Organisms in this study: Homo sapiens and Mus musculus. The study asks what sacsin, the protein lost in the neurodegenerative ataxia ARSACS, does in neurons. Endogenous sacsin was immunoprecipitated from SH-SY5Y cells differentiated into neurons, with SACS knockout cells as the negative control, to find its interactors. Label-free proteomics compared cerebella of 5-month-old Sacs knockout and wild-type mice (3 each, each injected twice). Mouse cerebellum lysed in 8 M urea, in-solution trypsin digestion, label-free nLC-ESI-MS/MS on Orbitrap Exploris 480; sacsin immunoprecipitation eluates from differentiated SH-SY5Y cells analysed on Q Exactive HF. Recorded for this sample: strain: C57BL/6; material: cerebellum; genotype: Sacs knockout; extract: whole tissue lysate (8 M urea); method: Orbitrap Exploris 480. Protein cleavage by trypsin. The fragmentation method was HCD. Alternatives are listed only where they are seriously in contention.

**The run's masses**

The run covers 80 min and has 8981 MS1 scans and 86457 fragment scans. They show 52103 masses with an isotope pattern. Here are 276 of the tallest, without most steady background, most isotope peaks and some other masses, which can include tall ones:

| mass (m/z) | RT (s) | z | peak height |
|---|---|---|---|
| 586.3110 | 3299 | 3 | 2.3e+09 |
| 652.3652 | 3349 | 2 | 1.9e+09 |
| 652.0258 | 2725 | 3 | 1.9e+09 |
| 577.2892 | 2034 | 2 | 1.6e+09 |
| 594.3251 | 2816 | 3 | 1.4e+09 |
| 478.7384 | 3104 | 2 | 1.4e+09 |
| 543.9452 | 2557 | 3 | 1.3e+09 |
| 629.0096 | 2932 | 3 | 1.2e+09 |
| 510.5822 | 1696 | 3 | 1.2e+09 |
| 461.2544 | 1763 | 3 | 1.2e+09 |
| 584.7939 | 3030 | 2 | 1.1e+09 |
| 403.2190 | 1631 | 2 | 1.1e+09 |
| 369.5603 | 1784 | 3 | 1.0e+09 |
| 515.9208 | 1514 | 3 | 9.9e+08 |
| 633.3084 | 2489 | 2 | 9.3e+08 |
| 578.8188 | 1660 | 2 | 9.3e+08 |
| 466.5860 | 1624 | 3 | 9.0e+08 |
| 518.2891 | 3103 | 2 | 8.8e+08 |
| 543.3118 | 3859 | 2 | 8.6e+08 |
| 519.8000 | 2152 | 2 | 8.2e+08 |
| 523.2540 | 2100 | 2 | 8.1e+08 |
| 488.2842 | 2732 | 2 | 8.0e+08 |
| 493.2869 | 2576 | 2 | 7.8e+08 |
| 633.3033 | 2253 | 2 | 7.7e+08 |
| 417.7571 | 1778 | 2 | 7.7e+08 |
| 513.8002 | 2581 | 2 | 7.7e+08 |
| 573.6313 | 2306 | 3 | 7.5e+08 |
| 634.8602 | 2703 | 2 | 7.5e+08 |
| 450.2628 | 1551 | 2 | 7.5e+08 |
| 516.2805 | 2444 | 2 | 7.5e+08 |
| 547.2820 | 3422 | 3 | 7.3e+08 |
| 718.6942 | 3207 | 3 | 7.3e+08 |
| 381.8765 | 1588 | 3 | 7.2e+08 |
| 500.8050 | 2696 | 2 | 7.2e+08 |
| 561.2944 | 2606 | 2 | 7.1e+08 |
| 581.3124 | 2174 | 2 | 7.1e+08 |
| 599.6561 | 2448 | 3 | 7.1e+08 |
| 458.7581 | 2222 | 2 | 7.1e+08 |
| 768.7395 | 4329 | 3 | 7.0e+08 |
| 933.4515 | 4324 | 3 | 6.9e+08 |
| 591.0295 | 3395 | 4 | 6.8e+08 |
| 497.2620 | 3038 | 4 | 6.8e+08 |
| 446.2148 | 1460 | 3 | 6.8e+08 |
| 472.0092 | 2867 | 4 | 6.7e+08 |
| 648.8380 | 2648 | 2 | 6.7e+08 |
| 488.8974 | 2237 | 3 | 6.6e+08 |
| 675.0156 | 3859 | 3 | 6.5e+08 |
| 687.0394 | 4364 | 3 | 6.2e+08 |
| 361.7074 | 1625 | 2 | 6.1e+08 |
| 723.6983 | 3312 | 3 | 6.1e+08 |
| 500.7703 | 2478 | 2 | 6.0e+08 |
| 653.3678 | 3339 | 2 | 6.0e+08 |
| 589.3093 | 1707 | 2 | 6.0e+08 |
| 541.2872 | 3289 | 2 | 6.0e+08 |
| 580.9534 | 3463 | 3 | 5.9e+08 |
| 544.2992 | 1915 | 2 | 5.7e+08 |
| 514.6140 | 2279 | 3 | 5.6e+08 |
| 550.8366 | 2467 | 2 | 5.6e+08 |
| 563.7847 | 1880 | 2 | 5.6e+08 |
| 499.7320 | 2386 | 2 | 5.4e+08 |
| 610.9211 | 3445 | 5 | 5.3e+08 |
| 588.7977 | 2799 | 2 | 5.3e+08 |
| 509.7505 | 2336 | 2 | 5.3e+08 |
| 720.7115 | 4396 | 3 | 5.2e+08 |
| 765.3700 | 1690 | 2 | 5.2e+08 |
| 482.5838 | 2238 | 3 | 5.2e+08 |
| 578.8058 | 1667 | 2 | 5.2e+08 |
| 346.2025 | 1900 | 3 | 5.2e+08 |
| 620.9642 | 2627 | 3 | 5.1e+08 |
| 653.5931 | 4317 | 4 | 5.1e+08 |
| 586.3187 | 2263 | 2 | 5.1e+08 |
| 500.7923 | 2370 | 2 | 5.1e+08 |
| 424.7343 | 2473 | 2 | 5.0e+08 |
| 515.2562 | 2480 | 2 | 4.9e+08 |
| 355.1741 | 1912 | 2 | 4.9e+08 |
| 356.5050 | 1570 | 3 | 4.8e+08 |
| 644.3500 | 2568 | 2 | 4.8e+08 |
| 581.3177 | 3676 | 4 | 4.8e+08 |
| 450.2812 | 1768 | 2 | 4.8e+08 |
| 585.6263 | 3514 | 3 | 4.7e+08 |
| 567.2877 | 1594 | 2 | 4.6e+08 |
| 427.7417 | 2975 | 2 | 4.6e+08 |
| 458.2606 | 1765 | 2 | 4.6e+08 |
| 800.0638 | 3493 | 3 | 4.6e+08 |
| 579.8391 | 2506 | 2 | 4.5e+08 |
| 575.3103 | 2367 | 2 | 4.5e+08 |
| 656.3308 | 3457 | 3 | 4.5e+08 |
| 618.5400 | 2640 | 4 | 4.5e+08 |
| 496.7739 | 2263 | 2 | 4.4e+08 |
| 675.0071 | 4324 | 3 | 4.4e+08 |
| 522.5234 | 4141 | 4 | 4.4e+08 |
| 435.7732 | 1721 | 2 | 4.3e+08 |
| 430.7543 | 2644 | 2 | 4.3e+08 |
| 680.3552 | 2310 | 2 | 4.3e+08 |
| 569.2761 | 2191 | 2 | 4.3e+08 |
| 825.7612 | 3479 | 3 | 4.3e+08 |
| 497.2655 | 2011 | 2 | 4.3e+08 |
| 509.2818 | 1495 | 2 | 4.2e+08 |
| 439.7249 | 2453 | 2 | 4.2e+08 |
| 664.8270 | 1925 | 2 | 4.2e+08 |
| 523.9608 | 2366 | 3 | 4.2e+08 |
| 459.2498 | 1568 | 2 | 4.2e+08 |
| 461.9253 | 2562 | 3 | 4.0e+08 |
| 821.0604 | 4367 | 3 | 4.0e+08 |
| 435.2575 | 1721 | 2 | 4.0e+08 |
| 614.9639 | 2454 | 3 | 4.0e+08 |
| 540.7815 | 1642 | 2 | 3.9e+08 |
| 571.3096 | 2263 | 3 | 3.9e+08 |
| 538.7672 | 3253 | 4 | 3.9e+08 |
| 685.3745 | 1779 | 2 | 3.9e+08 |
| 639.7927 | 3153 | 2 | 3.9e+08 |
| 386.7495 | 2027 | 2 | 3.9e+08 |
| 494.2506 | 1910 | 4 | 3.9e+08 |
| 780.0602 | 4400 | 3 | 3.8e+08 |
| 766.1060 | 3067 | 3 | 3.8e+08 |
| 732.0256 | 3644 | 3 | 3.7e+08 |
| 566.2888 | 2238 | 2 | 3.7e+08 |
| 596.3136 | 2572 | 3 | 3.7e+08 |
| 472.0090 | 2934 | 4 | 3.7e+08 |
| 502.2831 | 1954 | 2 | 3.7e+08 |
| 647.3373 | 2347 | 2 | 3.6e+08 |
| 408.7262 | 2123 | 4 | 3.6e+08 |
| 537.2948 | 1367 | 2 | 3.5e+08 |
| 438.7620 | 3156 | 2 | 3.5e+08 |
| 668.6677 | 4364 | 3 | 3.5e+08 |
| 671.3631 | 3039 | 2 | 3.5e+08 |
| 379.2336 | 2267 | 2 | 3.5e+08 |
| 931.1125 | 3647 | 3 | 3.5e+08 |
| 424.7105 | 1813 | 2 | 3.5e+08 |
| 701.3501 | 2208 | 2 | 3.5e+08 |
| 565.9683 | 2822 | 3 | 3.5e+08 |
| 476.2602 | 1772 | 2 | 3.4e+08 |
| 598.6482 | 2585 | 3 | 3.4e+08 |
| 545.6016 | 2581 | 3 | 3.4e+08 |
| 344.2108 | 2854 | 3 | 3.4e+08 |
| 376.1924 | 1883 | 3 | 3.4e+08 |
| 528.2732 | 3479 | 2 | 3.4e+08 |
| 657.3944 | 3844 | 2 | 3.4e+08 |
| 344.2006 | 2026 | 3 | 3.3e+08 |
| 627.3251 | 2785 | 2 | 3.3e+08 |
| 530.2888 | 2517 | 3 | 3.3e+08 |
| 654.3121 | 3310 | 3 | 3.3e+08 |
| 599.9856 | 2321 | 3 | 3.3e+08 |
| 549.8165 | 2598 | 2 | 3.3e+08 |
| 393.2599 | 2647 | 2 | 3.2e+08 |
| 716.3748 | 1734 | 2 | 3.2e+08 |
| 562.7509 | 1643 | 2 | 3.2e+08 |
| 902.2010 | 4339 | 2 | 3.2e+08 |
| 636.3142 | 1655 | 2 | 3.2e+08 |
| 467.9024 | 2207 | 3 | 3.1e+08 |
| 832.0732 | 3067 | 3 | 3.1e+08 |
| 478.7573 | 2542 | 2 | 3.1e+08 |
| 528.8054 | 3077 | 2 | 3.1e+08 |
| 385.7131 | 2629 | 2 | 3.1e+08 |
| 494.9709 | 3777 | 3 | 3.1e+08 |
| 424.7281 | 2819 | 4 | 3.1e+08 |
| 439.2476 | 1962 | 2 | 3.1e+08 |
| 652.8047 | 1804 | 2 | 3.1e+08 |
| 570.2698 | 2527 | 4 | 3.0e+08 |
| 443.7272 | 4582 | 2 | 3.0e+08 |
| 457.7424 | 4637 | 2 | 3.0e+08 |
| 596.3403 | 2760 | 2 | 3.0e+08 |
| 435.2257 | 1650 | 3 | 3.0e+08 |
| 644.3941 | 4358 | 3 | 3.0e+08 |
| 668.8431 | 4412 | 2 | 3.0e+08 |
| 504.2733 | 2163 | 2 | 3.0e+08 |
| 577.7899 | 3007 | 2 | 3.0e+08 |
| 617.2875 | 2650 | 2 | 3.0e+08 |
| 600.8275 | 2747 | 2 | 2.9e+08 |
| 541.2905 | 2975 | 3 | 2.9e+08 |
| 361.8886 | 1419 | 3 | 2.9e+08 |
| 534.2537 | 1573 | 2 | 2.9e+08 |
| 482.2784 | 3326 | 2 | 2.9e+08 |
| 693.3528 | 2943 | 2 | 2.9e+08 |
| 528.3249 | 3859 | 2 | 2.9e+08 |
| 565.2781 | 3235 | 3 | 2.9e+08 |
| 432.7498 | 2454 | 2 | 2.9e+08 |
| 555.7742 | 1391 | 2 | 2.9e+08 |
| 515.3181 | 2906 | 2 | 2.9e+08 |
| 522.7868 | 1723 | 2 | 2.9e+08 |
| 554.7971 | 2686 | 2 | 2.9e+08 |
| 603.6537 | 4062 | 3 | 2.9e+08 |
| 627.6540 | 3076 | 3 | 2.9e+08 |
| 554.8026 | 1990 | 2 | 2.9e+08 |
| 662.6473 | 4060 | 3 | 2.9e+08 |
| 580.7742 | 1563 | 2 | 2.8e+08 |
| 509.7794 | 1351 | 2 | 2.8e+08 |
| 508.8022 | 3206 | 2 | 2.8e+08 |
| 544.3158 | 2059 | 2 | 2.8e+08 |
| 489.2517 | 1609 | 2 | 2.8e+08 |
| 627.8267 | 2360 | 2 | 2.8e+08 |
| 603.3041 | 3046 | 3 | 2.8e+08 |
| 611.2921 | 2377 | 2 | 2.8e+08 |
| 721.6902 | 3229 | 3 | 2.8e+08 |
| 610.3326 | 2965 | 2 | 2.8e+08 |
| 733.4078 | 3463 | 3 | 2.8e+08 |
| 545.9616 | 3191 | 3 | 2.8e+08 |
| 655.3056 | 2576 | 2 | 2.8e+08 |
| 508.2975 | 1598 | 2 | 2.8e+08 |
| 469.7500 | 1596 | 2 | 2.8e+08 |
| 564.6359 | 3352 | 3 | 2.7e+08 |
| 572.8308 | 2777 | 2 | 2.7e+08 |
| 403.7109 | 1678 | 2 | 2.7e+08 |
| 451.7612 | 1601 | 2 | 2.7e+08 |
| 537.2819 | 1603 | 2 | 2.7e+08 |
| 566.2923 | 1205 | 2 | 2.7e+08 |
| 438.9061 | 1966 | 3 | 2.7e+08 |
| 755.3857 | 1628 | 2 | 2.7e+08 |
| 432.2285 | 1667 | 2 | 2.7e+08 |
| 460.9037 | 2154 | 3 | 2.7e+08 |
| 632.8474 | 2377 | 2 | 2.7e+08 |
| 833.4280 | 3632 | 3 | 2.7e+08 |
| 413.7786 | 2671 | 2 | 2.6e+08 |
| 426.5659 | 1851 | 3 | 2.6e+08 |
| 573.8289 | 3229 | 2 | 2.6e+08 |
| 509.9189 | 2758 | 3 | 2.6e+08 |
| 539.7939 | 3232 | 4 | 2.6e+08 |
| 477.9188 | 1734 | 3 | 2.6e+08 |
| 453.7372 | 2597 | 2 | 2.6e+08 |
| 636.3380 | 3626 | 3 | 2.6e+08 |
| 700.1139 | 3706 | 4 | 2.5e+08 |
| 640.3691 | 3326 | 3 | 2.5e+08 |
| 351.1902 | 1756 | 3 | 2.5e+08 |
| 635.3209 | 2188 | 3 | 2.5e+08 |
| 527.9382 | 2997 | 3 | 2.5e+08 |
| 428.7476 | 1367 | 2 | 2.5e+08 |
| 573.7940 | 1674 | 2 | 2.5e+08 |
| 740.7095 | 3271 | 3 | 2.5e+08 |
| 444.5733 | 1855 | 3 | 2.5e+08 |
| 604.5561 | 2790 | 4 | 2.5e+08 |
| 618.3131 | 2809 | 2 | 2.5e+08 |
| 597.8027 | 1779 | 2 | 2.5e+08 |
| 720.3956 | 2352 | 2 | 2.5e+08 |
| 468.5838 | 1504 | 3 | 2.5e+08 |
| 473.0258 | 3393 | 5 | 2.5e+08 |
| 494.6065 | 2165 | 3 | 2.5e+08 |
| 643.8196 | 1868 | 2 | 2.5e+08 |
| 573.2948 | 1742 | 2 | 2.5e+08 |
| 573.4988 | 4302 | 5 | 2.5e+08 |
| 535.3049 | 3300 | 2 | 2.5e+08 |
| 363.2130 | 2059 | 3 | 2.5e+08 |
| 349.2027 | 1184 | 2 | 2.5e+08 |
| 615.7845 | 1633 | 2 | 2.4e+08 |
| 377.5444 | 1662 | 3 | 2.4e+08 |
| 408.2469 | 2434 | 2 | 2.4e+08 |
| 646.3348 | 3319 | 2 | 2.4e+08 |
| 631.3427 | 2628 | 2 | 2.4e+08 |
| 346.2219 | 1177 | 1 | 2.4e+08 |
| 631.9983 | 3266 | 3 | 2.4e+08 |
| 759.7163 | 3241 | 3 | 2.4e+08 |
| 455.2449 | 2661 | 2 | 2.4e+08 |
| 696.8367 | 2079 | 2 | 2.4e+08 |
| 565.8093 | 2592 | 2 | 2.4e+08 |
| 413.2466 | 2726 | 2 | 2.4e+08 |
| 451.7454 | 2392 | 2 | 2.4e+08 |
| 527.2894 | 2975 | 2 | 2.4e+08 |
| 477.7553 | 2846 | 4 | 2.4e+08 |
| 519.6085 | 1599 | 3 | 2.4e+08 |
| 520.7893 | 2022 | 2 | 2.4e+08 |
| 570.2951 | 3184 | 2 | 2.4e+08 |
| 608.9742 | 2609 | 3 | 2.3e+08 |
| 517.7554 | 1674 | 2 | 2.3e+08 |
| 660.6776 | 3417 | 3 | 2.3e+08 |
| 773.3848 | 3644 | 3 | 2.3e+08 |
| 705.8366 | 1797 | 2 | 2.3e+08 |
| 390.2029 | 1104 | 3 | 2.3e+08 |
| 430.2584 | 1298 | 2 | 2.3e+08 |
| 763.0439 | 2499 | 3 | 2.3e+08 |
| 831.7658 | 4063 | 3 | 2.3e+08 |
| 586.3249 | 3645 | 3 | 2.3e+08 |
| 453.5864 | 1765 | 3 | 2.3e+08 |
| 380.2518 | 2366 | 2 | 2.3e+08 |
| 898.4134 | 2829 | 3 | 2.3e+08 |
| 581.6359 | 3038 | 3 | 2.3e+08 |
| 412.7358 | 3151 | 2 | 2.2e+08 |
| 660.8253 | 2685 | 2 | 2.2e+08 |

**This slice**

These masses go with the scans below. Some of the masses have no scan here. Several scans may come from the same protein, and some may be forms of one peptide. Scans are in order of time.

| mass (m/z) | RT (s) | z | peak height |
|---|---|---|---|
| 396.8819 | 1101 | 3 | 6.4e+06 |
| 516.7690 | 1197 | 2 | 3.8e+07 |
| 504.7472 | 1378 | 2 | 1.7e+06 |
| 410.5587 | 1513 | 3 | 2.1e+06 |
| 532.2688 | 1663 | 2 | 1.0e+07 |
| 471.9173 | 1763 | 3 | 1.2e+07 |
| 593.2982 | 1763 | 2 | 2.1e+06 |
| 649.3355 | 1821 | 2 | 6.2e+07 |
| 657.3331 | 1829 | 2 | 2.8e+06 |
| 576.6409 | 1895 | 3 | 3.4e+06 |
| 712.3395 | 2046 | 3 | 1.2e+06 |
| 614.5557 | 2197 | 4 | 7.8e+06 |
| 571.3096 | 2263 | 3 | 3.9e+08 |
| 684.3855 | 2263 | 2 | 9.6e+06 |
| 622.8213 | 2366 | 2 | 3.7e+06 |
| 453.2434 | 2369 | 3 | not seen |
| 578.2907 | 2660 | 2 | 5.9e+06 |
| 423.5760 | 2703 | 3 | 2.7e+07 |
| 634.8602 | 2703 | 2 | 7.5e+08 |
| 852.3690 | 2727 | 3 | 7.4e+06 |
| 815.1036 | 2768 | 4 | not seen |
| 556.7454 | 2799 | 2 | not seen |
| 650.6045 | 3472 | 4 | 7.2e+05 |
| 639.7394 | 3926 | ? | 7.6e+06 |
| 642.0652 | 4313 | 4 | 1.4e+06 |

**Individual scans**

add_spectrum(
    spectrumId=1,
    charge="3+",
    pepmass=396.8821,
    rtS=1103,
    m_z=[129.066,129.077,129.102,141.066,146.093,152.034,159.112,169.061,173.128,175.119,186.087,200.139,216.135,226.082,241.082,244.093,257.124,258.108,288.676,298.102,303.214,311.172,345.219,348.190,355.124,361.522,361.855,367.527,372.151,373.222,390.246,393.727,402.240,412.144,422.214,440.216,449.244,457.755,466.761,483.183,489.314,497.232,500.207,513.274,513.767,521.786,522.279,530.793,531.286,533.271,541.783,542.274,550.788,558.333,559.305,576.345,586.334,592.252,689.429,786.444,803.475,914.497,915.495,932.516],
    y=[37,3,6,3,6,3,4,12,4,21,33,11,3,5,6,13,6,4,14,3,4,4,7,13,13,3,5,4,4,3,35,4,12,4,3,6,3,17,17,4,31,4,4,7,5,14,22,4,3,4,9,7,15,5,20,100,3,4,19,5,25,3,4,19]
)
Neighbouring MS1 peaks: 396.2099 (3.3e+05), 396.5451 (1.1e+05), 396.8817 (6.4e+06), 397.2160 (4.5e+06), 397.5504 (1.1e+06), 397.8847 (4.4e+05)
Interpretation: AGQENISVSKR - confident, 99%
Peak identities: 175.119 y1, 303.214 y2, 390.246 y3, 489.314 y4, 576.345 y5, 288.676 y5 2+, 689.429 y6, 345.219 y6 2+, 803.475 y7, 402.240 y7 2+, 932.516 y8, 466.761 y8 2+, 530.793 y9 2+, 559.305 y10 2+, 129.066 b2, 257.124 b3, 500.207 b5, 373.222 y3-NH3, 558.333 y5-H2O, 786.444 y7-NH3, 393.727 y7-NH3 2+, 914.497 y8-H2O, 915.495 y8-NH3, 457.755 y8-H2O 2+, 521.786 y9-H2O 2+, 522.279 y9-NH3 2+, 550.788 y10-NH3 2+, 483.183 b5-NH3, 186.087 internal GQ, 216.135 internal SK, 226.082 internal EN-H2O, 244.093 internal EN, 258.108 internal QE, 372.151 internal QEN

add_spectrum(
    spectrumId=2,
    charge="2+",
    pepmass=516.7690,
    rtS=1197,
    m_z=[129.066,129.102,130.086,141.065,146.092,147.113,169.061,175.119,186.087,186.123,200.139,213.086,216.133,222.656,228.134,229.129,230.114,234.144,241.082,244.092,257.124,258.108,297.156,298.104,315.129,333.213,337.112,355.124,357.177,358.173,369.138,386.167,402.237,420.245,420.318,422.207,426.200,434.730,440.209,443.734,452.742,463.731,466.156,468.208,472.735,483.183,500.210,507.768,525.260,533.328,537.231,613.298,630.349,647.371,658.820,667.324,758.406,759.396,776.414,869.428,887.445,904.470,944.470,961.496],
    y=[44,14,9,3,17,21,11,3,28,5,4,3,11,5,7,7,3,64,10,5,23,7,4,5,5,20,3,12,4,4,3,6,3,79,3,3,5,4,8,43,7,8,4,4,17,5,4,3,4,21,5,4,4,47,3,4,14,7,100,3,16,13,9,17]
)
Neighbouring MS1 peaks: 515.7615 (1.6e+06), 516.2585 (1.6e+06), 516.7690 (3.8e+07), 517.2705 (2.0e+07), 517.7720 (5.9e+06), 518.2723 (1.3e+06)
Relative to scan 1, this peptide measures about 156.10 Da lighter. Recurring here: that scan's b2, b3 and b5. Shifted by that mass: scan 1's y2 to 147.113 (y1 here), y3 to 234.144 (y2 here), y4 to 333.213 (y3 here), y5 to 420.245 (y4 here), y6 to 533.328 (y5 here).
Interpretation: AGQENISVSK - confident, 99%
Peak identities: 147.113 y1, 234.144 y2, 333.213 y3, 420.245 y4, 533.328 y5, 647.371 y6, 776.414 y7, 904.470 y8, 452.742 y8 2+, 961.496 y9, 129.066 b2, 257.124 b3, 386.167 b4, 500.210 b5, 613.298 b6, 129.102 y1-H2O, 130.086 y1-NH3, 216.133 y2-H2O, 402.237 y4-H2O, 630.349 y6-NH3, 758.406 y7-H2O, 887.445 y8-NH3, 443.734 y8-H2O 2+, 944.470 y9-NH3, 472.735 y9-NH3 2+, 369.138 b4-NH3, 483.183 b5-NH3, 229.129 a3, 358.173 a4, 507.768 parent-H2O 2+, 186.087 internal GQ, 200.139 internal NI-CO, 228.134 internal NI, 230.114 internal QE-CO, 244.092 internal EN, 258.108 internal QE, 315.129 internal GQE, 357.177 internal ENI

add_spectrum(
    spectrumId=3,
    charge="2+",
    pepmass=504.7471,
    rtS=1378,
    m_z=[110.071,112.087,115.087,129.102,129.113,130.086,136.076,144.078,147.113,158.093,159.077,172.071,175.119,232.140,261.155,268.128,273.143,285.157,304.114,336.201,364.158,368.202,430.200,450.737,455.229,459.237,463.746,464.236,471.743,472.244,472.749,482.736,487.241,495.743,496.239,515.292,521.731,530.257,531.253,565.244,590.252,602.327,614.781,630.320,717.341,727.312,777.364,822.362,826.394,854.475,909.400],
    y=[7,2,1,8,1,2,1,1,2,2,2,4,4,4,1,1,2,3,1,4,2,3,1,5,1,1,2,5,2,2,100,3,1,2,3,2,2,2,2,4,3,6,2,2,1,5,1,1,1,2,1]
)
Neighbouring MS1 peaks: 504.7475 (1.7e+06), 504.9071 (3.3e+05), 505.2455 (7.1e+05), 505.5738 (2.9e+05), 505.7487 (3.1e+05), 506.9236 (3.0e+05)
Interpretation: TGDRTVM(+15.99)GR - probable, 90%
Peak identities: 175.119 y1, 232.140 y2, 368.202 y6 2+, 159.077 b2, 430.200 b4, 531.253 b5, 630.320 b6, 777.364 b7, 158.093 y1-NH3, 515.292 y5-CH4SO, 336.201 y6-CH4SO 2+, 602.327 a6, 472.749 parent-CH4SO 2+, 495.743 parent-H2O 2+, 496.239 parent-NH3 2+, 112.087 immonium R-NH3, 129.113 immonium R

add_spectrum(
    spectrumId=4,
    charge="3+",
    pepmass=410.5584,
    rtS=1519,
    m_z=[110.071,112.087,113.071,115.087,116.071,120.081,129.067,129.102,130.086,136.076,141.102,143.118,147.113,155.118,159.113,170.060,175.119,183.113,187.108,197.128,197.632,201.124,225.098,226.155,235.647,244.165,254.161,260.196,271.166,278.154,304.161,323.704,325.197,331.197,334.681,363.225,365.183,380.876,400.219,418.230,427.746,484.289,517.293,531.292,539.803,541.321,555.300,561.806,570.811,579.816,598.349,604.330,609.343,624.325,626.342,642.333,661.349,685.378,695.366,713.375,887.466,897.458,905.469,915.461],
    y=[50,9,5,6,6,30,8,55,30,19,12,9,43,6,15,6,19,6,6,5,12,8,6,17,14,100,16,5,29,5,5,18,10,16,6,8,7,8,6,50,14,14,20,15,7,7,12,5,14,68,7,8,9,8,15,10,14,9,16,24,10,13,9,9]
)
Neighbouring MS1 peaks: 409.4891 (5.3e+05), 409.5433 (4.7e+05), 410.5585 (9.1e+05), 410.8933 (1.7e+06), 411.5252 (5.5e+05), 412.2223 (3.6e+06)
Interpretation: APRPFGSVSSPK - confident, 99%
Peak identities: 147.113 y1, 244.165 y2, 331.197 y3, 418.230 y4, 517.293 y5, 604.330 y6, 661.349 y7, 905.469 y9, 531.292 y10 2+, 579.816 y11 2+, 325.197 b3, 626.342 b6, 713.375 b7, 129.102 y1-H2O, 130.086 y1-NH3, 226.155 y2-H2O, 400.219 y4-H2O, 887.466 y9-H2O, 570.811 y11-H2O 2+, 695.366 b7-H2O, 141.102 a2, 598.349 a6, 685.378 a7, 159.113 internal SV-CO, 187.108 internal SV, 254.161 internal PR, 555.300 internal PRPFG, 642.333 internal PRPFGS, 112.087 immonium R-NH3, 120.081 immonium F

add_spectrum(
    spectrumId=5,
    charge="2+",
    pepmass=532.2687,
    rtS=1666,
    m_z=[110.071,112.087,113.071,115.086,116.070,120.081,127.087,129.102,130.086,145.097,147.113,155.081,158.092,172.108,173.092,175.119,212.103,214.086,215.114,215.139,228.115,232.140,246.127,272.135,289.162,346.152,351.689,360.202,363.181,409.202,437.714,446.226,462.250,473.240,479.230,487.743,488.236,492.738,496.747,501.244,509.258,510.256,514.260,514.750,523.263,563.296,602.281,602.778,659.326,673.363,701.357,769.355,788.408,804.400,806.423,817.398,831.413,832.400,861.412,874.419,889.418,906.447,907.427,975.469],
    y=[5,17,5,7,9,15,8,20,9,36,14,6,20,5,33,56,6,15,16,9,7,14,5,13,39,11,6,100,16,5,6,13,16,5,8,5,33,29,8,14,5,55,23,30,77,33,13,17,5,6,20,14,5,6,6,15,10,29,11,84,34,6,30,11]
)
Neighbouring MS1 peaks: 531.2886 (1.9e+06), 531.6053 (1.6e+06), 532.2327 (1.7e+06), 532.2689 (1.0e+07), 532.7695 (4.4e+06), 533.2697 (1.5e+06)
Against scan 3, this peptide measures about 55.04 Da heavier. Shared peaks include scan 3's y1 and y2. Shifted by that mass: that scan's b7 to 832.400 (b8 here).
Interpretation: ATGDRTVMGR - confident, 99%
Peak identities: 175.119 y1, 232.140 y2, 363.181 y3, 462.250 y4, 563.296 y5, 360.202 y6 2+, 446.226 y8 2+, 496.747 y9 2+, 173.092 b2, 501.244 b5, 701.357 b7, 832.400 b8, 889.418 b9, 158.092 y1-NH3, 215.114 y2-NH3, 346.152 y3-NH3, 351.689 y6-NH3 2+, 817.398 y7-NH3, 409.202 y7-NH3 2+, 874.419 y8-NH3, 437.714 y8-NH3 2+, 975.469 y9-NH3, 487.743 y9-H2O 2+, 488.236 y9-NH3 2+, 155.081 b2-H2O, 212.103 b3-H2O, 145.097 a2, 673.363 a7, 804.400 a8, 523.263 parent-H2O 2+, 272.135 internal DR, 112.087 immonium R-NH3

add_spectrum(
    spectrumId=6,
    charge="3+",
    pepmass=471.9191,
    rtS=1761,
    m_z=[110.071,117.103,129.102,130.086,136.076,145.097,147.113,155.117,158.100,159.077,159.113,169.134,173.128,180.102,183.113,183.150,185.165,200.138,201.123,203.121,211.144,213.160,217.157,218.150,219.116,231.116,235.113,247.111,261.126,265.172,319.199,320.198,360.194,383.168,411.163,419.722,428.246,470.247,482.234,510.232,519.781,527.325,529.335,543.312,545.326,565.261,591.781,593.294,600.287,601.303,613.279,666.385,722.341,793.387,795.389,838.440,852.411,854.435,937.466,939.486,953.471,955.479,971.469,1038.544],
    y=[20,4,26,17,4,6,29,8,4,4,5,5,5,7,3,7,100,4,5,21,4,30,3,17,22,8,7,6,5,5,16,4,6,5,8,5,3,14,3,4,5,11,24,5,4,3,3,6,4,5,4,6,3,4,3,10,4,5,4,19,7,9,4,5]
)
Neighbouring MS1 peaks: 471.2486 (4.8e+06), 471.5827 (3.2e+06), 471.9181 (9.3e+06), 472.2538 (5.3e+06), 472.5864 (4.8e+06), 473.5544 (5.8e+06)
Interpretation: unassigned

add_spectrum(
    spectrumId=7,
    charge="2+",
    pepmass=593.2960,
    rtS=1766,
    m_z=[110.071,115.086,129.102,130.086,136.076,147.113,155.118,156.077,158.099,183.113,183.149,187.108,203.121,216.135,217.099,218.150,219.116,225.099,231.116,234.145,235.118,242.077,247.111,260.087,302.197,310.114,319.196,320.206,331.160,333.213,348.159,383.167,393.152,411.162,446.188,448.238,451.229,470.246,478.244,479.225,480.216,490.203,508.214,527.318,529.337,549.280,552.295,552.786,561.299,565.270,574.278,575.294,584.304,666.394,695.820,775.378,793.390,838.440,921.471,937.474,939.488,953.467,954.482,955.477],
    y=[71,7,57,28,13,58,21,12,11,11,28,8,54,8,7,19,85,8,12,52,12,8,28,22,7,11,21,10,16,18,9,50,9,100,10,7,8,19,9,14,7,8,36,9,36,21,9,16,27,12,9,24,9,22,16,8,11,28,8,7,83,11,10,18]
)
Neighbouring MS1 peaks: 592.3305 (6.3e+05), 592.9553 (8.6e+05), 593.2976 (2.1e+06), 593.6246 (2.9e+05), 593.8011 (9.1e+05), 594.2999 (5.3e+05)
Interpretation: M(+15.99)VTGDHPITAK - probable, 90%
Peak identities: 147.113 y1, 218.150 y2, 319.196 y3, 529.337 y5, 666.394 y6, 838.440 y8, 939.488 y9, 470.246 y9 2+, 247.111 b2, 348.159 b3, 129.102 y1-H2O, 130.086 y1-NH3, 921.471 y9-H2O, 183.113 b2-CH4SO, 219.116 a2, 561.299 parent-CH4SO 2+, 310.114 internal GDH, 411.162 internal TGDH, 110.071 immonium H

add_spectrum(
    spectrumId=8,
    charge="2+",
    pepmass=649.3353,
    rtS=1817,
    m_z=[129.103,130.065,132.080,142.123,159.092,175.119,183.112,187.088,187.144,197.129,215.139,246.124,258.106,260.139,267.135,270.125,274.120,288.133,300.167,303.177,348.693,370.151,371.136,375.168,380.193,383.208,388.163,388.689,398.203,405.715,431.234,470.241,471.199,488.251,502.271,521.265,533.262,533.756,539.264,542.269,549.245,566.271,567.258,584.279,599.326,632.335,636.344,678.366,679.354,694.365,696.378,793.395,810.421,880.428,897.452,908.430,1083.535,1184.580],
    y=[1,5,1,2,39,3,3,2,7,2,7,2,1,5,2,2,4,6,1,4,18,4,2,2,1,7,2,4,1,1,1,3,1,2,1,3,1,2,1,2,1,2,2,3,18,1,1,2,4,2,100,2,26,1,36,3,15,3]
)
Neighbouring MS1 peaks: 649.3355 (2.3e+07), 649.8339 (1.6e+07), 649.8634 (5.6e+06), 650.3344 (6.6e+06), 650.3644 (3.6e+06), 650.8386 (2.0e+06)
Interpretation: ITWSNPPAQGAR - confident, 99%
Peak identities: 175.119 y1, 303.177 y3, 431.234 y4, 502.271 y5, 599.326 y6, 300.167 y6 2+, 696.378 y7, 348.693 y7 2+, 810.421 y8, 405.715 y8 2+, 897.452 y9, 1083.535 y10, 542.269 y10 2+, 1184.580 y11, 215.139 b2, 488.251 b4, 679.354 y7-NH3, 793.395 y8-NH3, 880.428 y9-NH3, 533.262 y10-H2O 2+, 533.756 y10-NH3 2+, 197.129 b2-H2O, 383.208 b3-H2O, 470.241 b4-H2O, 584.279 b5-H2O, 187.144 a2, 246.124 internal WS-CO, 260.139 internal TW-CO, 270.125 internal TW-H2O, 274.120 internal WS, 288.133 internal TW, 370.151 internal WSN-H2O, 375.168 internal TWS, 380.193 internal NPPA, 388.163 internal WSN, 159.092 immonium W

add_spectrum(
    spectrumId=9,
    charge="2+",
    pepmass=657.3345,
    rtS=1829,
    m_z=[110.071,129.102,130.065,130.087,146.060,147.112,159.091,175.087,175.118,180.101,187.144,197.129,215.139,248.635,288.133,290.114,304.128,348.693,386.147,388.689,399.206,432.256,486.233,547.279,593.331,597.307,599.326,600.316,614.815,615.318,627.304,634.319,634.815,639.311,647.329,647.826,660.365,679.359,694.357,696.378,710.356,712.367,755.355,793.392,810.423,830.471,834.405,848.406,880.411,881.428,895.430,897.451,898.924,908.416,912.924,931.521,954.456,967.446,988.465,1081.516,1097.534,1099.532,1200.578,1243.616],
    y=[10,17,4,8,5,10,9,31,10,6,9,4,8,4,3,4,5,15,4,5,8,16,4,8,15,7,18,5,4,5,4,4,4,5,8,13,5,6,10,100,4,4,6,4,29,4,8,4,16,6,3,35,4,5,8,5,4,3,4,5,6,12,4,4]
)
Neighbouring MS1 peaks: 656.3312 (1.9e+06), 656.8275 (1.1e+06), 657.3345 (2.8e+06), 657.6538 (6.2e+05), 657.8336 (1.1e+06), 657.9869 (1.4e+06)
Relative to scan 8, this peptide measures about 16.00 Da heavier. The peaks in common include that scan's b2, y1, y6, y7, y7 2+, y8 and y9. Shifted by that mass: scan 8's y10 to 1099.532, y11 to 1200.578.
Interpretation: ITW(+15.99)SNPPAQGAR - probable, 90%
Peak identities: 175.118 y1, 599.326 y6, 696.378 y7, 348.693 y7 2+, 810.423 y8, 897.451 y9, 1099.532 y10, 1200.578 y11, 215.139 b2, 679.359 y7-NH3, 793.392 y8-NH3, 1081.516 y10-H2O, 197.129 b2-H2O, 399.206 b3-H2O, 486.233 b4-H2O, 187.144 a2, 290.114 internal W(+15.99)S, 304.128 internal TW(+15.99), 159.091 immonium W

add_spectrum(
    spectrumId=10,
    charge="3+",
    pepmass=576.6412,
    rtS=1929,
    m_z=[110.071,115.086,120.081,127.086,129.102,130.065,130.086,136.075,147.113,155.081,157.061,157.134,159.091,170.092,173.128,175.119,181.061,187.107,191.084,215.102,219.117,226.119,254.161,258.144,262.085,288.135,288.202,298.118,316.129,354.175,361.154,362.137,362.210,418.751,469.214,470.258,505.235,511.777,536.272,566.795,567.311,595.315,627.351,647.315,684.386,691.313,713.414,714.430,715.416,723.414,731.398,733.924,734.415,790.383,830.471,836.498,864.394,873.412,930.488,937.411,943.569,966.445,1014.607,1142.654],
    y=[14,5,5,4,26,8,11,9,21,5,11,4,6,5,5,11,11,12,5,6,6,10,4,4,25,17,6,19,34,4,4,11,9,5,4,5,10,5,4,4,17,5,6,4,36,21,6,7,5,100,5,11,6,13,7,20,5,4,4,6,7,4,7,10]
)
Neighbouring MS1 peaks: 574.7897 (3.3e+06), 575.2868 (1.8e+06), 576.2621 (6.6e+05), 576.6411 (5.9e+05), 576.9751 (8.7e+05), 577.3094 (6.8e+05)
Interpretation: NM(+15.99)VPQQALVIREGEK - confident, 99%
Peak identities: 147.113 y1, 731.398 y6, 830.471 y7, 943.569 y8, 1014.607 y9, 1142.654 y10, 684.386 y12 2+, 733.924 y13 2+, 262.085 b2, 361.154 b3, 129.102 y1-H2O, 130.086 y1-NH3, 258.144 y2-H2O, 627.351 y11-NH3 2+, 354.175 internal PQQ

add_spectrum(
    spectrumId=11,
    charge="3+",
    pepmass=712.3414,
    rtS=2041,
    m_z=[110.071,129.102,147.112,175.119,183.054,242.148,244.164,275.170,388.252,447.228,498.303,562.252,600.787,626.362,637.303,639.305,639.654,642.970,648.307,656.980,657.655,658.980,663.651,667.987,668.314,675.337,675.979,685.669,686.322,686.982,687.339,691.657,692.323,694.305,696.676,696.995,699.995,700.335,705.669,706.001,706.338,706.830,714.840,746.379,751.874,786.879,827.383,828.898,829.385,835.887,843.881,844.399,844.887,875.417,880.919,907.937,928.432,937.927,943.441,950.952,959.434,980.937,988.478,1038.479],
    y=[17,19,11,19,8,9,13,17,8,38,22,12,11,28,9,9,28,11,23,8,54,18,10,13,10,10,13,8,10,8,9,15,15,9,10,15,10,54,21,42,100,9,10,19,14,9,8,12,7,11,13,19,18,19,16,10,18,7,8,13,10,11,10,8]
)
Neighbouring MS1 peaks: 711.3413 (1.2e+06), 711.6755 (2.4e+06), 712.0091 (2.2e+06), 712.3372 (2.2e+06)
Interpretation: W(+31.99)REEQTERLEALDANSR - probable, 85%
Peak identities: 175.119 y1, 447.228 y4, 562.252 y5, 675.337 y6, 746.379 y7, 875.417 y8, 751.874 y13 2+, 880.919 y15 2+, 844.887 b13 2+, 980.937 b16 2+, 686.322 b10-H2O 2+, 835.887 b13-H2O 2+, 928.432 b15-H2O 2+, 706.338 parent-H2O 3+

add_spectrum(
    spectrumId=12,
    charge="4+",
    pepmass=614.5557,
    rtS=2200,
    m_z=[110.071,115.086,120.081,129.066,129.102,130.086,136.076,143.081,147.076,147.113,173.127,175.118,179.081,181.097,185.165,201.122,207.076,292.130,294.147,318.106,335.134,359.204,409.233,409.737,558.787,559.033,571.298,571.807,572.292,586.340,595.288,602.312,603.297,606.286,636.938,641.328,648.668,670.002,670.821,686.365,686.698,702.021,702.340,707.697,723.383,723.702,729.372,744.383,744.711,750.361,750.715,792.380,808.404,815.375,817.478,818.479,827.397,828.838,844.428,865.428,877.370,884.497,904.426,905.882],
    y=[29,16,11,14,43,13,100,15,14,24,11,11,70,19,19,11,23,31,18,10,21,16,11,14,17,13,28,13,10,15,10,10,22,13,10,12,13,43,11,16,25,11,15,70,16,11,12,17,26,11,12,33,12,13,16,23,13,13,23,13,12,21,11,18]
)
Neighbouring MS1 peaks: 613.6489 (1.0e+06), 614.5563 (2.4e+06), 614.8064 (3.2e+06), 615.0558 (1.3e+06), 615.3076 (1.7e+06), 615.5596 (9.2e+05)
Interpretation: (+43.01)-YQLSIHEREDSPQSHVLVM(+15.99)K - unlikely, 35%
Peak identities: 147.113 y1, 294.147 y2, 603.297 y15 3+, 670.002 y17 3+, 707.697 y18 3+, 207.076 b1, 335.134 b2, 129.102 y1-H2O, 130.086 y1-NH3, 827.397 y14-NH3 2+, 318.106 b2-NH3, 179.081 a1, 110.071 immonium H, 136.076 immonium Y

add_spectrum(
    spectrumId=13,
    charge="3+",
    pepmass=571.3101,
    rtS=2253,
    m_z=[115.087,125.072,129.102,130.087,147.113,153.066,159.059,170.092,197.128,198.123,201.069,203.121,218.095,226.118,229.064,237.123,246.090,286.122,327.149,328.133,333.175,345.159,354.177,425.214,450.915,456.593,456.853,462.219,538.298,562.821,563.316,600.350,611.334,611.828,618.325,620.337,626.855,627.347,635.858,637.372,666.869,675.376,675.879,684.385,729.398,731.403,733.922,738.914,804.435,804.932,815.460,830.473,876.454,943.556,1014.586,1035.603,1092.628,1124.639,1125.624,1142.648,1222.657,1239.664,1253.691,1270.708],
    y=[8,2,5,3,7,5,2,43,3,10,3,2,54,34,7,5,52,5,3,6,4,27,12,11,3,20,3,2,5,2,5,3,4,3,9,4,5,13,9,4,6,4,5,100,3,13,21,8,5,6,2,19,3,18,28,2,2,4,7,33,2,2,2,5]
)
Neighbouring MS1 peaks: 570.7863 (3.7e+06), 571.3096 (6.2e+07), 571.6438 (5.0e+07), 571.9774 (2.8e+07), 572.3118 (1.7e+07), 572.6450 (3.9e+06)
Against scan 10, the neutral mass is about 15.99 Da lighter. The peaks in common include scan 10's y1, y6, y7, y8, y9, y10, y12 2+ and y13 2+. Moved by the same mass: scan 10's b2 to 246.090, b3 to 345.159.
Interpretation: NMVPQQALVIREGEK - confident, 99%
Peak identities: 147.113 y1, 333.175 y3, 462.219 y4, 618.325 y5, 731.403 y6, 830.473 y7, 943.556 y8, 1014.586 y9, 1142.648 y10, 1270.708 y11, 635.858 y11 2+, 684.385 y12 2+, 456.593 y12 3+, 733.922 y13 2+, 246.090 b2, 345.159 b3, 129.102 y1-H2O, 130.087 y1-NH3, 1124.639 y10-H2O, 1125.624 y10-NH3, 562.821 y10-H2O 2+, 563.316 y10-NH3 2+, 1253.691 y11-NH3, 626.855 y11-H2O 2+, 627.347 y11-NH3 2+, 675.376 y12-H2O 2+, 229.064 b2-NH3, 327.149 b3-H2O, 328.133 b3-NH3, 218.095 a2, 197.128 internal VP, 198.123 internal PQ-CO, 226.118 internal PQ, 354.177 internal PQQ, 425.214 internal PQQA, 538.298 internal PQQAL, 675.879 y12-H2O 2+ isotope

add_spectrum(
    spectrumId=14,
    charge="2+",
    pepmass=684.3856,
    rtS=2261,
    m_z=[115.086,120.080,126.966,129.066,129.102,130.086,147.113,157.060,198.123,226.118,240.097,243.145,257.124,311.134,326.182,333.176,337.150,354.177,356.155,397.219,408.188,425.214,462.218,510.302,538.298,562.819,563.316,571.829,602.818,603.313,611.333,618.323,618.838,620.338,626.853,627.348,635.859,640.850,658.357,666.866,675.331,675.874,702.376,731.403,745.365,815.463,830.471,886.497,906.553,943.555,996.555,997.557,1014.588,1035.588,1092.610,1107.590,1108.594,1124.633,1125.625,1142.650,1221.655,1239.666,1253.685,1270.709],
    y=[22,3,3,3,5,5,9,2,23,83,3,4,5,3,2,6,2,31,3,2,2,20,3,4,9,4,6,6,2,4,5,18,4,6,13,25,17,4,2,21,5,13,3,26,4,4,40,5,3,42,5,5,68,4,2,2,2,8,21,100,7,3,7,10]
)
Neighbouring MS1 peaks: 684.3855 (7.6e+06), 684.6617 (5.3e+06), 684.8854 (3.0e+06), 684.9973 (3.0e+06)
Compared with scan 13, the neutral mass is about 344.15 Da lighter. The two peak together, so the shorter may have broken off the longer in the ion source. Shared peaks include that scan's y5, y6, y7, y8, y9, y10, y11 and y11 2+.
Interpretation: PQQALVIREGEK - confident, 99%
Peak identities: 147.113 y1, 333.176 y3, 462.218 y4, 618.323 y5, 731.403 y6, 830.471 y7, 943.555 y8, 1014.588 y9, 1142.650 y10, 571.829 y10 2+, 1270.709 y11, 635.859 y11 2+, 226.118 b2, 354.177 b3, 425.214 b4, 538.298 b5, 906.553 b8, 1035.588 b9, 1092.610 b10, 1221.655 b11, 611.333 b11 2+, 129.102 y1-H2O, 130.086 y1-NH3, 997.557 y9-NH3, 1124.633 y10-H2O, 1125.625 y10-NH3, 562.819 y10-H2O 2+, 563.316 y10-NH3 2+, 1253.685 y11-NH3, 626.853 y11-H2O 2+, 627.348 y11-NH3 2+, 337.150 b3-NH3, 408.188 b4-NH3, 620.338 b6-NH3, 602.818 b11-NH3 2+, 198.123 a2, 326.182 a3, 397.219 a4, 510.302 a5, 675.874 parent-NH3 2+, 257.124 internal QQ

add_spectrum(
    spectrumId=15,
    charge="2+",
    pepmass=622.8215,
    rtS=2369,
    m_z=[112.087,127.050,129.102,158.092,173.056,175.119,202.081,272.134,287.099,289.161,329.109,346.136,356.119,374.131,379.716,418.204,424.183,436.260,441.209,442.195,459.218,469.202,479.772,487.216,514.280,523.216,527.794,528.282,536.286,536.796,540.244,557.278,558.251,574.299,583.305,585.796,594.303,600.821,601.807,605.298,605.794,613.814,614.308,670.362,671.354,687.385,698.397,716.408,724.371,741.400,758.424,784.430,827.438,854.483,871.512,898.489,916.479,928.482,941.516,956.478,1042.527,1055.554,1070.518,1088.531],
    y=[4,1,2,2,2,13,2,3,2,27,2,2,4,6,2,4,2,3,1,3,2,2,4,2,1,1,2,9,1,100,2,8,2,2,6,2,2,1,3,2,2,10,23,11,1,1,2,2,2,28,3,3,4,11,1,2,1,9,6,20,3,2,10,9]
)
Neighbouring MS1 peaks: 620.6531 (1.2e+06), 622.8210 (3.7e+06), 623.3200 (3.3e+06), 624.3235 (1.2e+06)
Interpretation: GDNSLAIRENR - confident, 99%
Peak identities: 175.119 y1, 289.161 y2, 418.204 y3, 574.299 y4, 687.385 y5, 758.424 y6, 379.716 y6 2+, 871.512 y7, 436.260 y7 2+, 479.772 y8 2+, 536.796 y9 2+, 594.303 y10 2+, 173.056 b2, 287.099 b3, 374.131 b4, 487.216 b5, 558.251 b6, 827.438 b8, 956.478 b9, 1070.518 b10, 158.092 y1-NH3, 272.134 y2-NH3, 557.278 y4-NH3, 670.362 y5-NH3, 741.400 y6-NH3, 854.483 y7-NH3, 941.516 y8-NH3, 1055.554 y9-NH3, 527.794 y9-H2O 2+, 528.282 y9-NH3 2+, 585.796 y10-NH3 2+, 356.119 b4-H2O, 469.202 b5-H2O, 540.244 b6-H2O, 346.136 a4, 459.218 a5, 928.482 a9, 1042.527 a10, 613.814 parent-H2O 2+, 614.308 parent-NH3 2+, 202.081 internal NS, 112.087 immonium R-NH3

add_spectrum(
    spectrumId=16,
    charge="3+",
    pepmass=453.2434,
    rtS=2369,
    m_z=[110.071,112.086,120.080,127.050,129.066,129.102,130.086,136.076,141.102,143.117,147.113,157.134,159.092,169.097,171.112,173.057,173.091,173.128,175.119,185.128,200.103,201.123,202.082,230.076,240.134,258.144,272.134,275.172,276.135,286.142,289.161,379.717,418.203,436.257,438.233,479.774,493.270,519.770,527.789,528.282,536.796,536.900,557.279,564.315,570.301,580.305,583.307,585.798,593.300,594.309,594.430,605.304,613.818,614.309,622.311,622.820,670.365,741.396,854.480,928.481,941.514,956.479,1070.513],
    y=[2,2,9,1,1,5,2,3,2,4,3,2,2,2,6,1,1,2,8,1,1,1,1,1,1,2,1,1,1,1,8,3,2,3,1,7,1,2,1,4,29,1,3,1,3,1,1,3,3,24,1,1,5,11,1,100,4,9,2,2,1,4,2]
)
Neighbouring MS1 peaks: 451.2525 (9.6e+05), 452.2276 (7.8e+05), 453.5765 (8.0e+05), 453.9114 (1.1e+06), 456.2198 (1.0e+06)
Relative to scan 15, the neutral mass is about 113.08 Da heavier. Shared peaks include scan 15's y1, y2, y3, y6 2+, y7 2+, y8 2+, y9 2+ and y10 2+. Shifted by that mass: scan 15's b2 to 286.142 (b3 here).
Interpretation: LGDNSLAIRENR - confident, 99%
Peak identities: 175.119 y1, 289.161 y2, 418.203 y3, 379.717 y6 2+, 436.257 y7 2+, 479.774 y8 2+, 536.796 y9 2+, 594.309 y10 2+, 622.820 y11 2+, 171.112 b2, 286.142 b3, 272.134 y2-NH3, 557.279 y4-NH3, 670.365 y5-NH3, 741.396 y6-NH3, 854.480 y7-NH3, 941.514 y8-NH3, 527.789 y9-H2O 2+, 528.282 y9-NH3 2+, 585.798 y10-NH3 2+, 613.818 y11-H2O 2+, 614.309 y11-NH3 2+, 143.117 a2, 258.144 a3, 157.134 internal LA-CO, 173.057 internal GD, 173.128 internal SL-CO, 185.128 internal LA, 201.123 internal SL, 202.082 internal NS, 230.076 internal DN, 112.086 immonium R-NH3

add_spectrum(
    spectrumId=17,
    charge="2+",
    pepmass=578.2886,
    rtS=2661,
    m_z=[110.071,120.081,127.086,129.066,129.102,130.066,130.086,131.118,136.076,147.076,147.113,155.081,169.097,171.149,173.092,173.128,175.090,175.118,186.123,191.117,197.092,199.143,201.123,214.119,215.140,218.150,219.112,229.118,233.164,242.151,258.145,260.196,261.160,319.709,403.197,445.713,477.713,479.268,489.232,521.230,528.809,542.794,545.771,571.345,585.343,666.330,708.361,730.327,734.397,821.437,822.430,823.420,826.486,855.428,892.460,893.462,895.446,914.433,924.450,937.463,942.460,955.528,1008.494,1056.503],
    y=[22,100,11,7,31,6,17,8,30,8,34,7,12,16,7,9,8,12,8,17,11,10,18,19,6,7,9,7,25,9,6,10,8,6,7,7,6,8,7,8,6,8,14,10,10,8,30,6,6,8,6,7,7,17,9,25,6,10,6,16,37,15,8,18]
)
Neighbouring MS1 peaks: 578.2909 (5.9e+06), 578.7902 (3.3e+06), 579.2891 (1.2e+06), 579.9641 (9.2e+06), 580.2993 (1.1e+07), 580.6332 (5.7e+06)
Interpretation: VNSFMSTLEK - confident, 99%
Peak identities: 147.113 y1, 708.361 y6, 855.428 y7, 942.460 y8, 1056.503 y9, 214.119 b2, 129.102 y1-H2O, 130.086 y1-NH3, 258.145 y2-H2O, 924.450 y8-H2O, 197.092 b2-NH3, 186.123 a2, 120.081 immonium F

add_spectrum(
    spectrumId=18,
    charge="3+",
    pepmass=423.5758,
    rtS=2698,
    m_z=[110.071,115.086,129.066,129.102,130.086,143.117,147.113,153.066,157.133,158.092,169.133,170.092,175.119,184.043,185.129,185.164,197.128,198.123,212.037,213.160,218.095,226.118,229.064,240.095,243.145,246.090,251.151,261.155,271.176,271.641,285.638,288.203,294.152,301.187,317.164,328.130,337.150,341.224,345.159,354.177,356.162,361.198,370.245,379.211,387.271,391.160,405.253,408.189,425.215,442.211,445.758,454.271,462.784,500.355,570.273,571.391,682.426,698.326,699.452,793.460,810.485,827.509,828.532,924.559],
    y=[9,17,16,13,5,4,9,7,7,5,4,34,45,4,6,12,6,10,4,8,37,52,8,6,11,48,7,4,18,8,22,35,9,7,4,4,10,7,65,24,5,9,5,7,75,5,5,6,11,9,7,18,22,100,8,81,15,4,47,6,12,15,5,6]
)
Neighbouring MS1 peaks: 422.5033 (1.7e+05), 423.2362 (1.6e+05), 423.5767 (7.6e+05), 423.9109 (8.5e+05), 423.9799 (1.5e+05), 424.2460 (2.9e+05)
Against scan 13, this peptide measures about 443.20 Da lighter. Shared peaks include scan 13's b2 and b3. Shifted by that mass: scan 13's y5 to 175.119 (y1 here), y6 to 288.203 (y2 here), y7 to 387.271 (y3 here), y8 to 500.355 (y4 here), y9 to 571.391 (y5 here).
Interpretation: NMVPQQALVIR - confident, 99%
Peak identities: 175.119 y1, 288.203 y2, 387.271 y3, 500.355 y4, 571.391 y5, 699.452 y6, 827.509 y7, 924.559 y8, 462.784 y8 2+, 246.090 b2, 345.159 b3, 442.211 b4, 570.273 b5, 698.326 b6, 158.092 y1-NH3, 271.176 y2-NH3, 370.245 y3-NH3, 682.426 y6-NH3, 810.485 y7-NH3, 454.271 y8-NH3 2+, 229.064 b2-NH3, 328.130 b3-NH3, 218.095 a2, 317.164 a3, 157.133 internal AL-CO, 169.133 internal VP-CO, 185.129 internal AL, 185.164 internal LV-CO, 197.128 internal VP, 198.123 internal PQ-CO, 213.160 internal LV, 226.118 internal PQ, 354.177 internal PQQ, 425.215 internal PQQA

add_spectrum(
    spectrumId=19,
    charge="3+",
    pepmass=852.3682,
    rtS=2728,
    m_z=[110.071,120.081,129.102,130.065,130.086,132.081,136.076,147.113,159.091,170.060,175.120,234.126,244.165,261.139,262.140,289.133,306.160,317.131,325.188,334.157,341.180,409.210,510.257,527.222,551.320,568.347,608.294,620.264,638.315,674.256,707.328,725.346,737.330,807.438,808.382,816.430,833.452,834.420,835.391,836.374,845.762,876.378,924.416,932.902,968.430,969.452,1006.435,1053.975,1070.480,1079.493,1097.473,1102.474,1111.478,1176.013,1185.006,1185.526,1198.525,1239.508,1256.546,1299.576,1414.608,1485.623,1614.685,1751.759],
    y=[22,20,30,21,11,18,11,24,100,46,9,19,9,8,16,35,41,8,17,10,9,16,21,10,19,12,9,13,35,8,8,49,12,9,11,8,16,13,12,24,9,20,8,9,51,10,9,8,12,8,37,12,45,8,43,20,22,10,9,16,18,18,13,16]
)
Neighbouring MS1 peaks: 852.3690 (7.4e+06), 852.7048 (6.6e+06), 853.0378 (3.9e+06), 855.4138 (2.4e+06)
Interpretation: WFDNQIHEADTTEDQSGATFDK - confident, 99%
Peak identities: 147.113 y1, 262.140 y2, 409.210 y3, 510.257 y4, 638.315 y6, 725.346 y7, 968.430 y9, 1097.473 y10, 1198.525 y11, 1299.576 y12, 1414.608 y13, 1485.623 y14, 1614.685 y15, 1751.759 y16, 876.378 y16 2+, 932.902 y17 2+, 1053.975 y19 2+, 1111.478 y20 2+, 1185.006 y21 2+, 334.157 b2, 1070.480 b8, 1256.546 b10, 129.102 y1-H2O, 130.086 y1-NH3, 707.328 y7-H2O, 835.391 y8-H2O, 836.374 y8-NH3, 1102.474 y20-H2O 2+, 1176.013 y21-H2O 2+, 674.256 b5-NH3, 924.416 b7-NH3, 527.222 b8-NH3 2+, 1239.508 b10-NH3, 620.264 b10-NH3 2+, 306.160 a2, 110.071 immonium H, 120.081 immonium F, 159.091 immonium W

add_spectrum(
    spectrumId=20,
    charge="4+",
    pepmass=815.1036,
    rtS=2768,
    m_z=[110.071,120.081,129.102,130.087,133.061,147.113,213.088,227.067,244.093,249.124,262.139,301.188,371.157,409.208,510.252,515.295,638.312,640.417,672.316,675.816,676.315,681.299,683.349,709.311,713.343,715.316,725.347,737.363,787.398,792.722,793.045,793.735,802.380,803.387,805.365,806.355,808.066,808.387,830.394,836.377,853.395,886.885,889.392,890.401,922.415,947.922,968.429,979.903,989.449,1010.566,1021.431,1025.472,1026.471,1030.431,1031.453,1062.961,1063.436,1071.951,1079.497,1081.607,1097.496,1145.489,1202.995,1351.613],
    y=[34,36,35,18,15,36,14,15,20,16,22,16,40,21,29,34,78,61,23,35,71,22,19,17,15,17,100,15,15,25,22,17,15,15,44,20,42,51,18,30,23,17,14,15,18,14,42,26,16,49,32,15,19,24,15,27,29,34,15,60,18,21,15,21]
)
Against scan 19, this peptide measures about 702.30 Da heavier. The peaks in common include scan 19's y1, y2, y3, y4, y6, y7, y9 and y10.
Interpretation: M(+15.99)TVAHM(+15.99)WFDNQIHEADTTEDQSGATFDK - probable, 90%
Peak identities: 147.113 y1, 262.139 y2, 409.208 y3, 510.252 y4, 638.312 y6, 725.347 y7, 853.395 y8, 968.429 y9, 1097.496 y10, 886.885 b14 2+, 922.415 b15 2+, 979.903 b16 2+, 1030.431 b17 2+, 1145.489 b19 2+, 1202.995 b20 2+, 129.102 y1-H2O, 130.087 y1-NH3, 836.377 y8-NH3, 1021.431 b17-H2O 2+, 1071.951 b18-H2O 2+, 110.071 immonium H, 120.081 immonium F

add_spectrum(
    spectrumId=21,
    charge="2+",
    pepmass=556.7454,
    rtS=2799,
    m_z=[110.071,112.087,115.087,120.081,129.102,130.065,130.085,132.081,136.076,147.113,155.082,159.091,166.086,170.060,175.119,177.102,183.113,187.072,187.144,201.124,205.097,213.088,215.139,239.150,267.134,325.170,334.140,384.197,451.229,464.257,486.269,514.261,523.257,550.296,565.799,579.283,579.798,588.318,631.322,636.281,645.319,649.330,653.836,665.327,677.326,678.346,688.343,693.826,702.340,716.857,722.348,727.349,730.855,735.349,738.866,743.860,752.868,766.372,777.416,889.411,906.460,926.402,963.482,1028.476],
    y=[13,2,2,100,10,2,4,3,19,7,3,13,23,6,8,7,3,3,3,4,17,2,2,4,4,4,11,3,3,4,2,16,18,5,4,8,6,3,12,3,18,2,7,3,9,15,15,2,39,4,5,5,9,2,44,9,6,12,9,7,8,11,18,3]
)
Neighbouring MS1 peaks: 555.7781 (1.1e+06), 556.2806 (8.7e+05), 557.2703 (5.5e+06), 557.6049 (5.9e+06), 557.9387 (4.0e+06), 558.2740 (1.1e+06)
Interpretation: WC(+57.02)TDVFER - confident, 99%
Peak identities: 175.119 y1, 451.229 y3, 550.296 y4, 665.327 y5, 766.372 y6, 926.402 y7, 112.087 immonium R-NH3, 120.081 immonium F, 159.091 immonium W

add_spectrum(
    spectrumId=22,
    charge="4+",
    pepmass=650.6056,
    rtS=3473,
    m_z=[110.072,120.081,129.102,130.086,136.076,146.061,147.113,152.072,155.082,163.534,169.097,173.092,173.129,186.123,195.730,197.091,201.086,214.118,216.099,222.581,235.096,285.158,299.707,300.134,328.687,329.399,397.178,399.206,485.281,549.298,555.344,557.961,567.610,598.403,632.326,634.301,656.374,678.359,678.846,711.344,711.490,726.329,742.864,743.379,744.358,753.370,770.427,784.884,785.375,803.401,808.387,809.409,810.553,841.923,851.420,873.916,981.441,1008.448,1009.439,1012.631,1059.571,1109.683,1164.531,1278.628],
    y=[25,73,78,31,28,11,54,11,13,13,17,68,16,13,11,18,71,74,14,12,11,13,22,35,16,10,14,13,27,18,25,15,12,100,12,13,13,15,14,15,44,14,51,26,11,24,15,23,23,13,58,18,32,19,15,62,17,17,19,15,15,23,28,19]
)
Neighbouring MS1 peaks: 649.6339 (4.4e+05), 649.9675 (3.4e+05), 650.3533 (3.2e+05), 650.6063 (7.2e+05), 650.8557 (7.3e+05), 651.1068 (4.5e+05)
Interpretation: VNLGVGAYRTDESQPW(+15.99)VLPVVRK - possible, 40%
Peak identities: 147.113 y1, 598.403 y5, 299.707 y5 2+, 711.490 y6, 810.553 y7, 1012.631 y8, 1109.683 y9, 555.344 y9 2+, 485.281 y12 3+, 214.118 b2, 129.102 y1-H2O, 130.086 y1-NH3, 197.091 b2-NH3, 785.375 b15-H2O 2+, 186.123 a2, 285.158 internal NLG, 136.076 immonium Y

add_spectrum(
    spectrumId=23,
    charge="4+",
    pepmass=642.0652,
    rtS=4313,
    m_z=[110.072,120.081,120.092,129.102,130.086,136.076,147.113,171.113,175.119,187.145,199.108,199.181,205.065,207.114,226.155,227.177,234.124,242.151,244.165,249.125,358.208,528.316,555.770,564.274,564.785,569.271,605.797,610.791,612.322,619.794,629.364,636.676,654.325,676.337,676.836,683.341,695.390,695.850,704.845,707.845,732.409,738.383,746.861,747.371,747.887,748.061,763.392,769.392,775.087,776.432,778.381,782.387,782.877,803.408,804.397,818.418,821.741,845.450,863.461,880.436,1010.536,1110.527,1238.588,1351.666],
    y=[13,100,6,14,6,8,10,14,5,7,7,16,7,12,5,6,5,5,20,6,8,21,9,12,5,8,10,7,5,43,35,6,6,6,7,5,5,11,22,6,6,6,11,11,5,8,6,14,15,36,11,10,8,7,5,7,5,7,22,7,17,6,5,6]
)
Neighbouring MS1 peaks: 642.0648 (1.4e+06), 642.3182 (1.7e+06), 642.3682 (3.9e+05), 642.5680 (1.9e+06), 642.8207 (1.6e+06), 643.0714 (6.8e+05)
Interpretation: TPGTWSHITEQIGM(+15.99)FSFTGLNPK - confident, 99%
Peak identities: 147.113 y1, 244.165 y2, 358.208 y3, 528.316 y5, 629.364 y6, 776.432 y7, 863.461 y8, 1010.536 y9, 199.108 b2, 880.436 b8, 1110.527 b10, 555.770 b10 2+, 1238.588 b11, 619.794 b11 2+, 1351.666 b12, 676.337 b12 2+, 704.845 b13 2+, 129.102 y1-H2O, 130.086 y1-NH3, 226.155 y2-H2O, 845.450 y8-H2O, 610.791 b11-H2O 2+, 695.850 b13-H2O 2+, 171.113 a2, 205.065 internal GM(+15.99), 242.151 internal QI, 249.125 internal FT, 110.072 immonium H, 120.081 immonium F, 676.836 b12 2+ isotope

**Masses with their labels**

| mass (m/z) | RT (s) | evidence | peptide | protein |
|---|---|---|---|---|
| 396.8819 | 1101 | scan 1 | AGQENISVSKR | Atp1a2 |
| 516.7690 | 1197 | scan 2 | AGQENISVSK | Atp1a2 |
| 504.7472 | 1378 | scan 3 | TGDRTVM(+15.99)GR | Atp1a2 (or a close relative) |
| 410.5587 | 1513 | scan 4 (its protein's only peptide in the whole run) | APRPFGSVSSPK | Pdlim5 (rests on one peptide) |
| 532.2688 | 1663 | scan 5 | ATGDRTVMGR | Atp1a2 (or a close relative) |
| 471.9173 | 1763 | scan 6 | unlabelled | - |
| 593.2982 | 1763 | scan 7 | M(+15.99)VTGDHPITAK | Atp1a2 (or a close relative) |
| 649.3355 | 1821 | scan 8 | ITWSNPPAQGAR | Got1 |
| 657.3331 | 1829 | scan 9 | ITW(+15.99)SNPPAQGAR | Got1 |
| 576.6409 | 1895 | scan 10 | NM(+15.99)VPQQALVIREGEK | Atp1a2 (or a close relative) |
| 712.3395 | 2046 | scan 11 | W(+31.99)REEQTERLEALDANSR | Clta |
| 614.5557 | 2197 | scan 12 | (+43.01)-YQLSIHEREDSPQSHVLVM(+15.99)K (only a guess) | Atp1a2, if the peptide is right |
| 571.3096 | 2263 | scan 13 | NMVPQQALVIREGEK | Atp1a2 (or a close relative) |
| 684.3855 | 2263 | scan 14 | PQQALVIREGEK | Atp1a2 (or a close relative) |
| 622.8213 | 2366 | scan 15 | GDNSLAIRENR | Got1 |
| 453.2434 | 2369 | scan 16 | LGDNSLAIRENR | Got1 |
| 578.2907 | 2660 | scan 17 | VNSFMSTLEK | Apoa4 |
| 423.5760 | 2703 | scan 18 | NMVPQQALVIR | Atp1a2 (or a close relative) |
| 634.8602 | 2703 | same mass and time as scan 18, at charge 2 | NMVPQQALVIR | Atp1a2 (or a close relative) |
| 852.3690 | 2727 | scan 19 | WFDNQIHEADTTEDQSGATFDK | Atp1a2 |
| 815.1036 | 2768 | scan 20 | M(+15.99)TVAHM(+15.99)WFDNQIHEADTTEDQSGATFDK | Atp1a2 |
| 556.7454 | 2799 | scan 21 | WC(+57.02)TDVFER | Hspa12b |
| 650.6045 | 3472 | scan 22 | VNLGVGAYRTDESQPW(+15.99)VLPVVRK (only a guess) | Got1, if the peptide is right |
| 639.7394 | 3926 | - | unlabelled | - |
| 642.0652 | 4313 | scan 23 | TPGTWSHITEQIGM(+15.99)FSFTGLNPK | Got1 |

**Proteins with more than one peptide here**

- Scans 1, 2, 3, 5, 7, 10, 13, 14, 18, 19 and 20: 10 peptides of Sodium/potassium-transporting ATPase subunit alpha-2 (Atp1a2, Q6PIE5). These scans cover residues 161-175, 258-267, 384-411, 433-443 and 612-622 of its 1020 residues. 6 of the peptides could also come from a close relative. Scan 12 may belong here too.
- Scans 8, 9, 15, 16 and 23: 4 peptides of Aspartate aminotransferase, cytoplasmic (Got1, P05201). These scans cover residues 89-100, 294-305 and 347-369 of its 413 residues. Scan 22 may belong here too.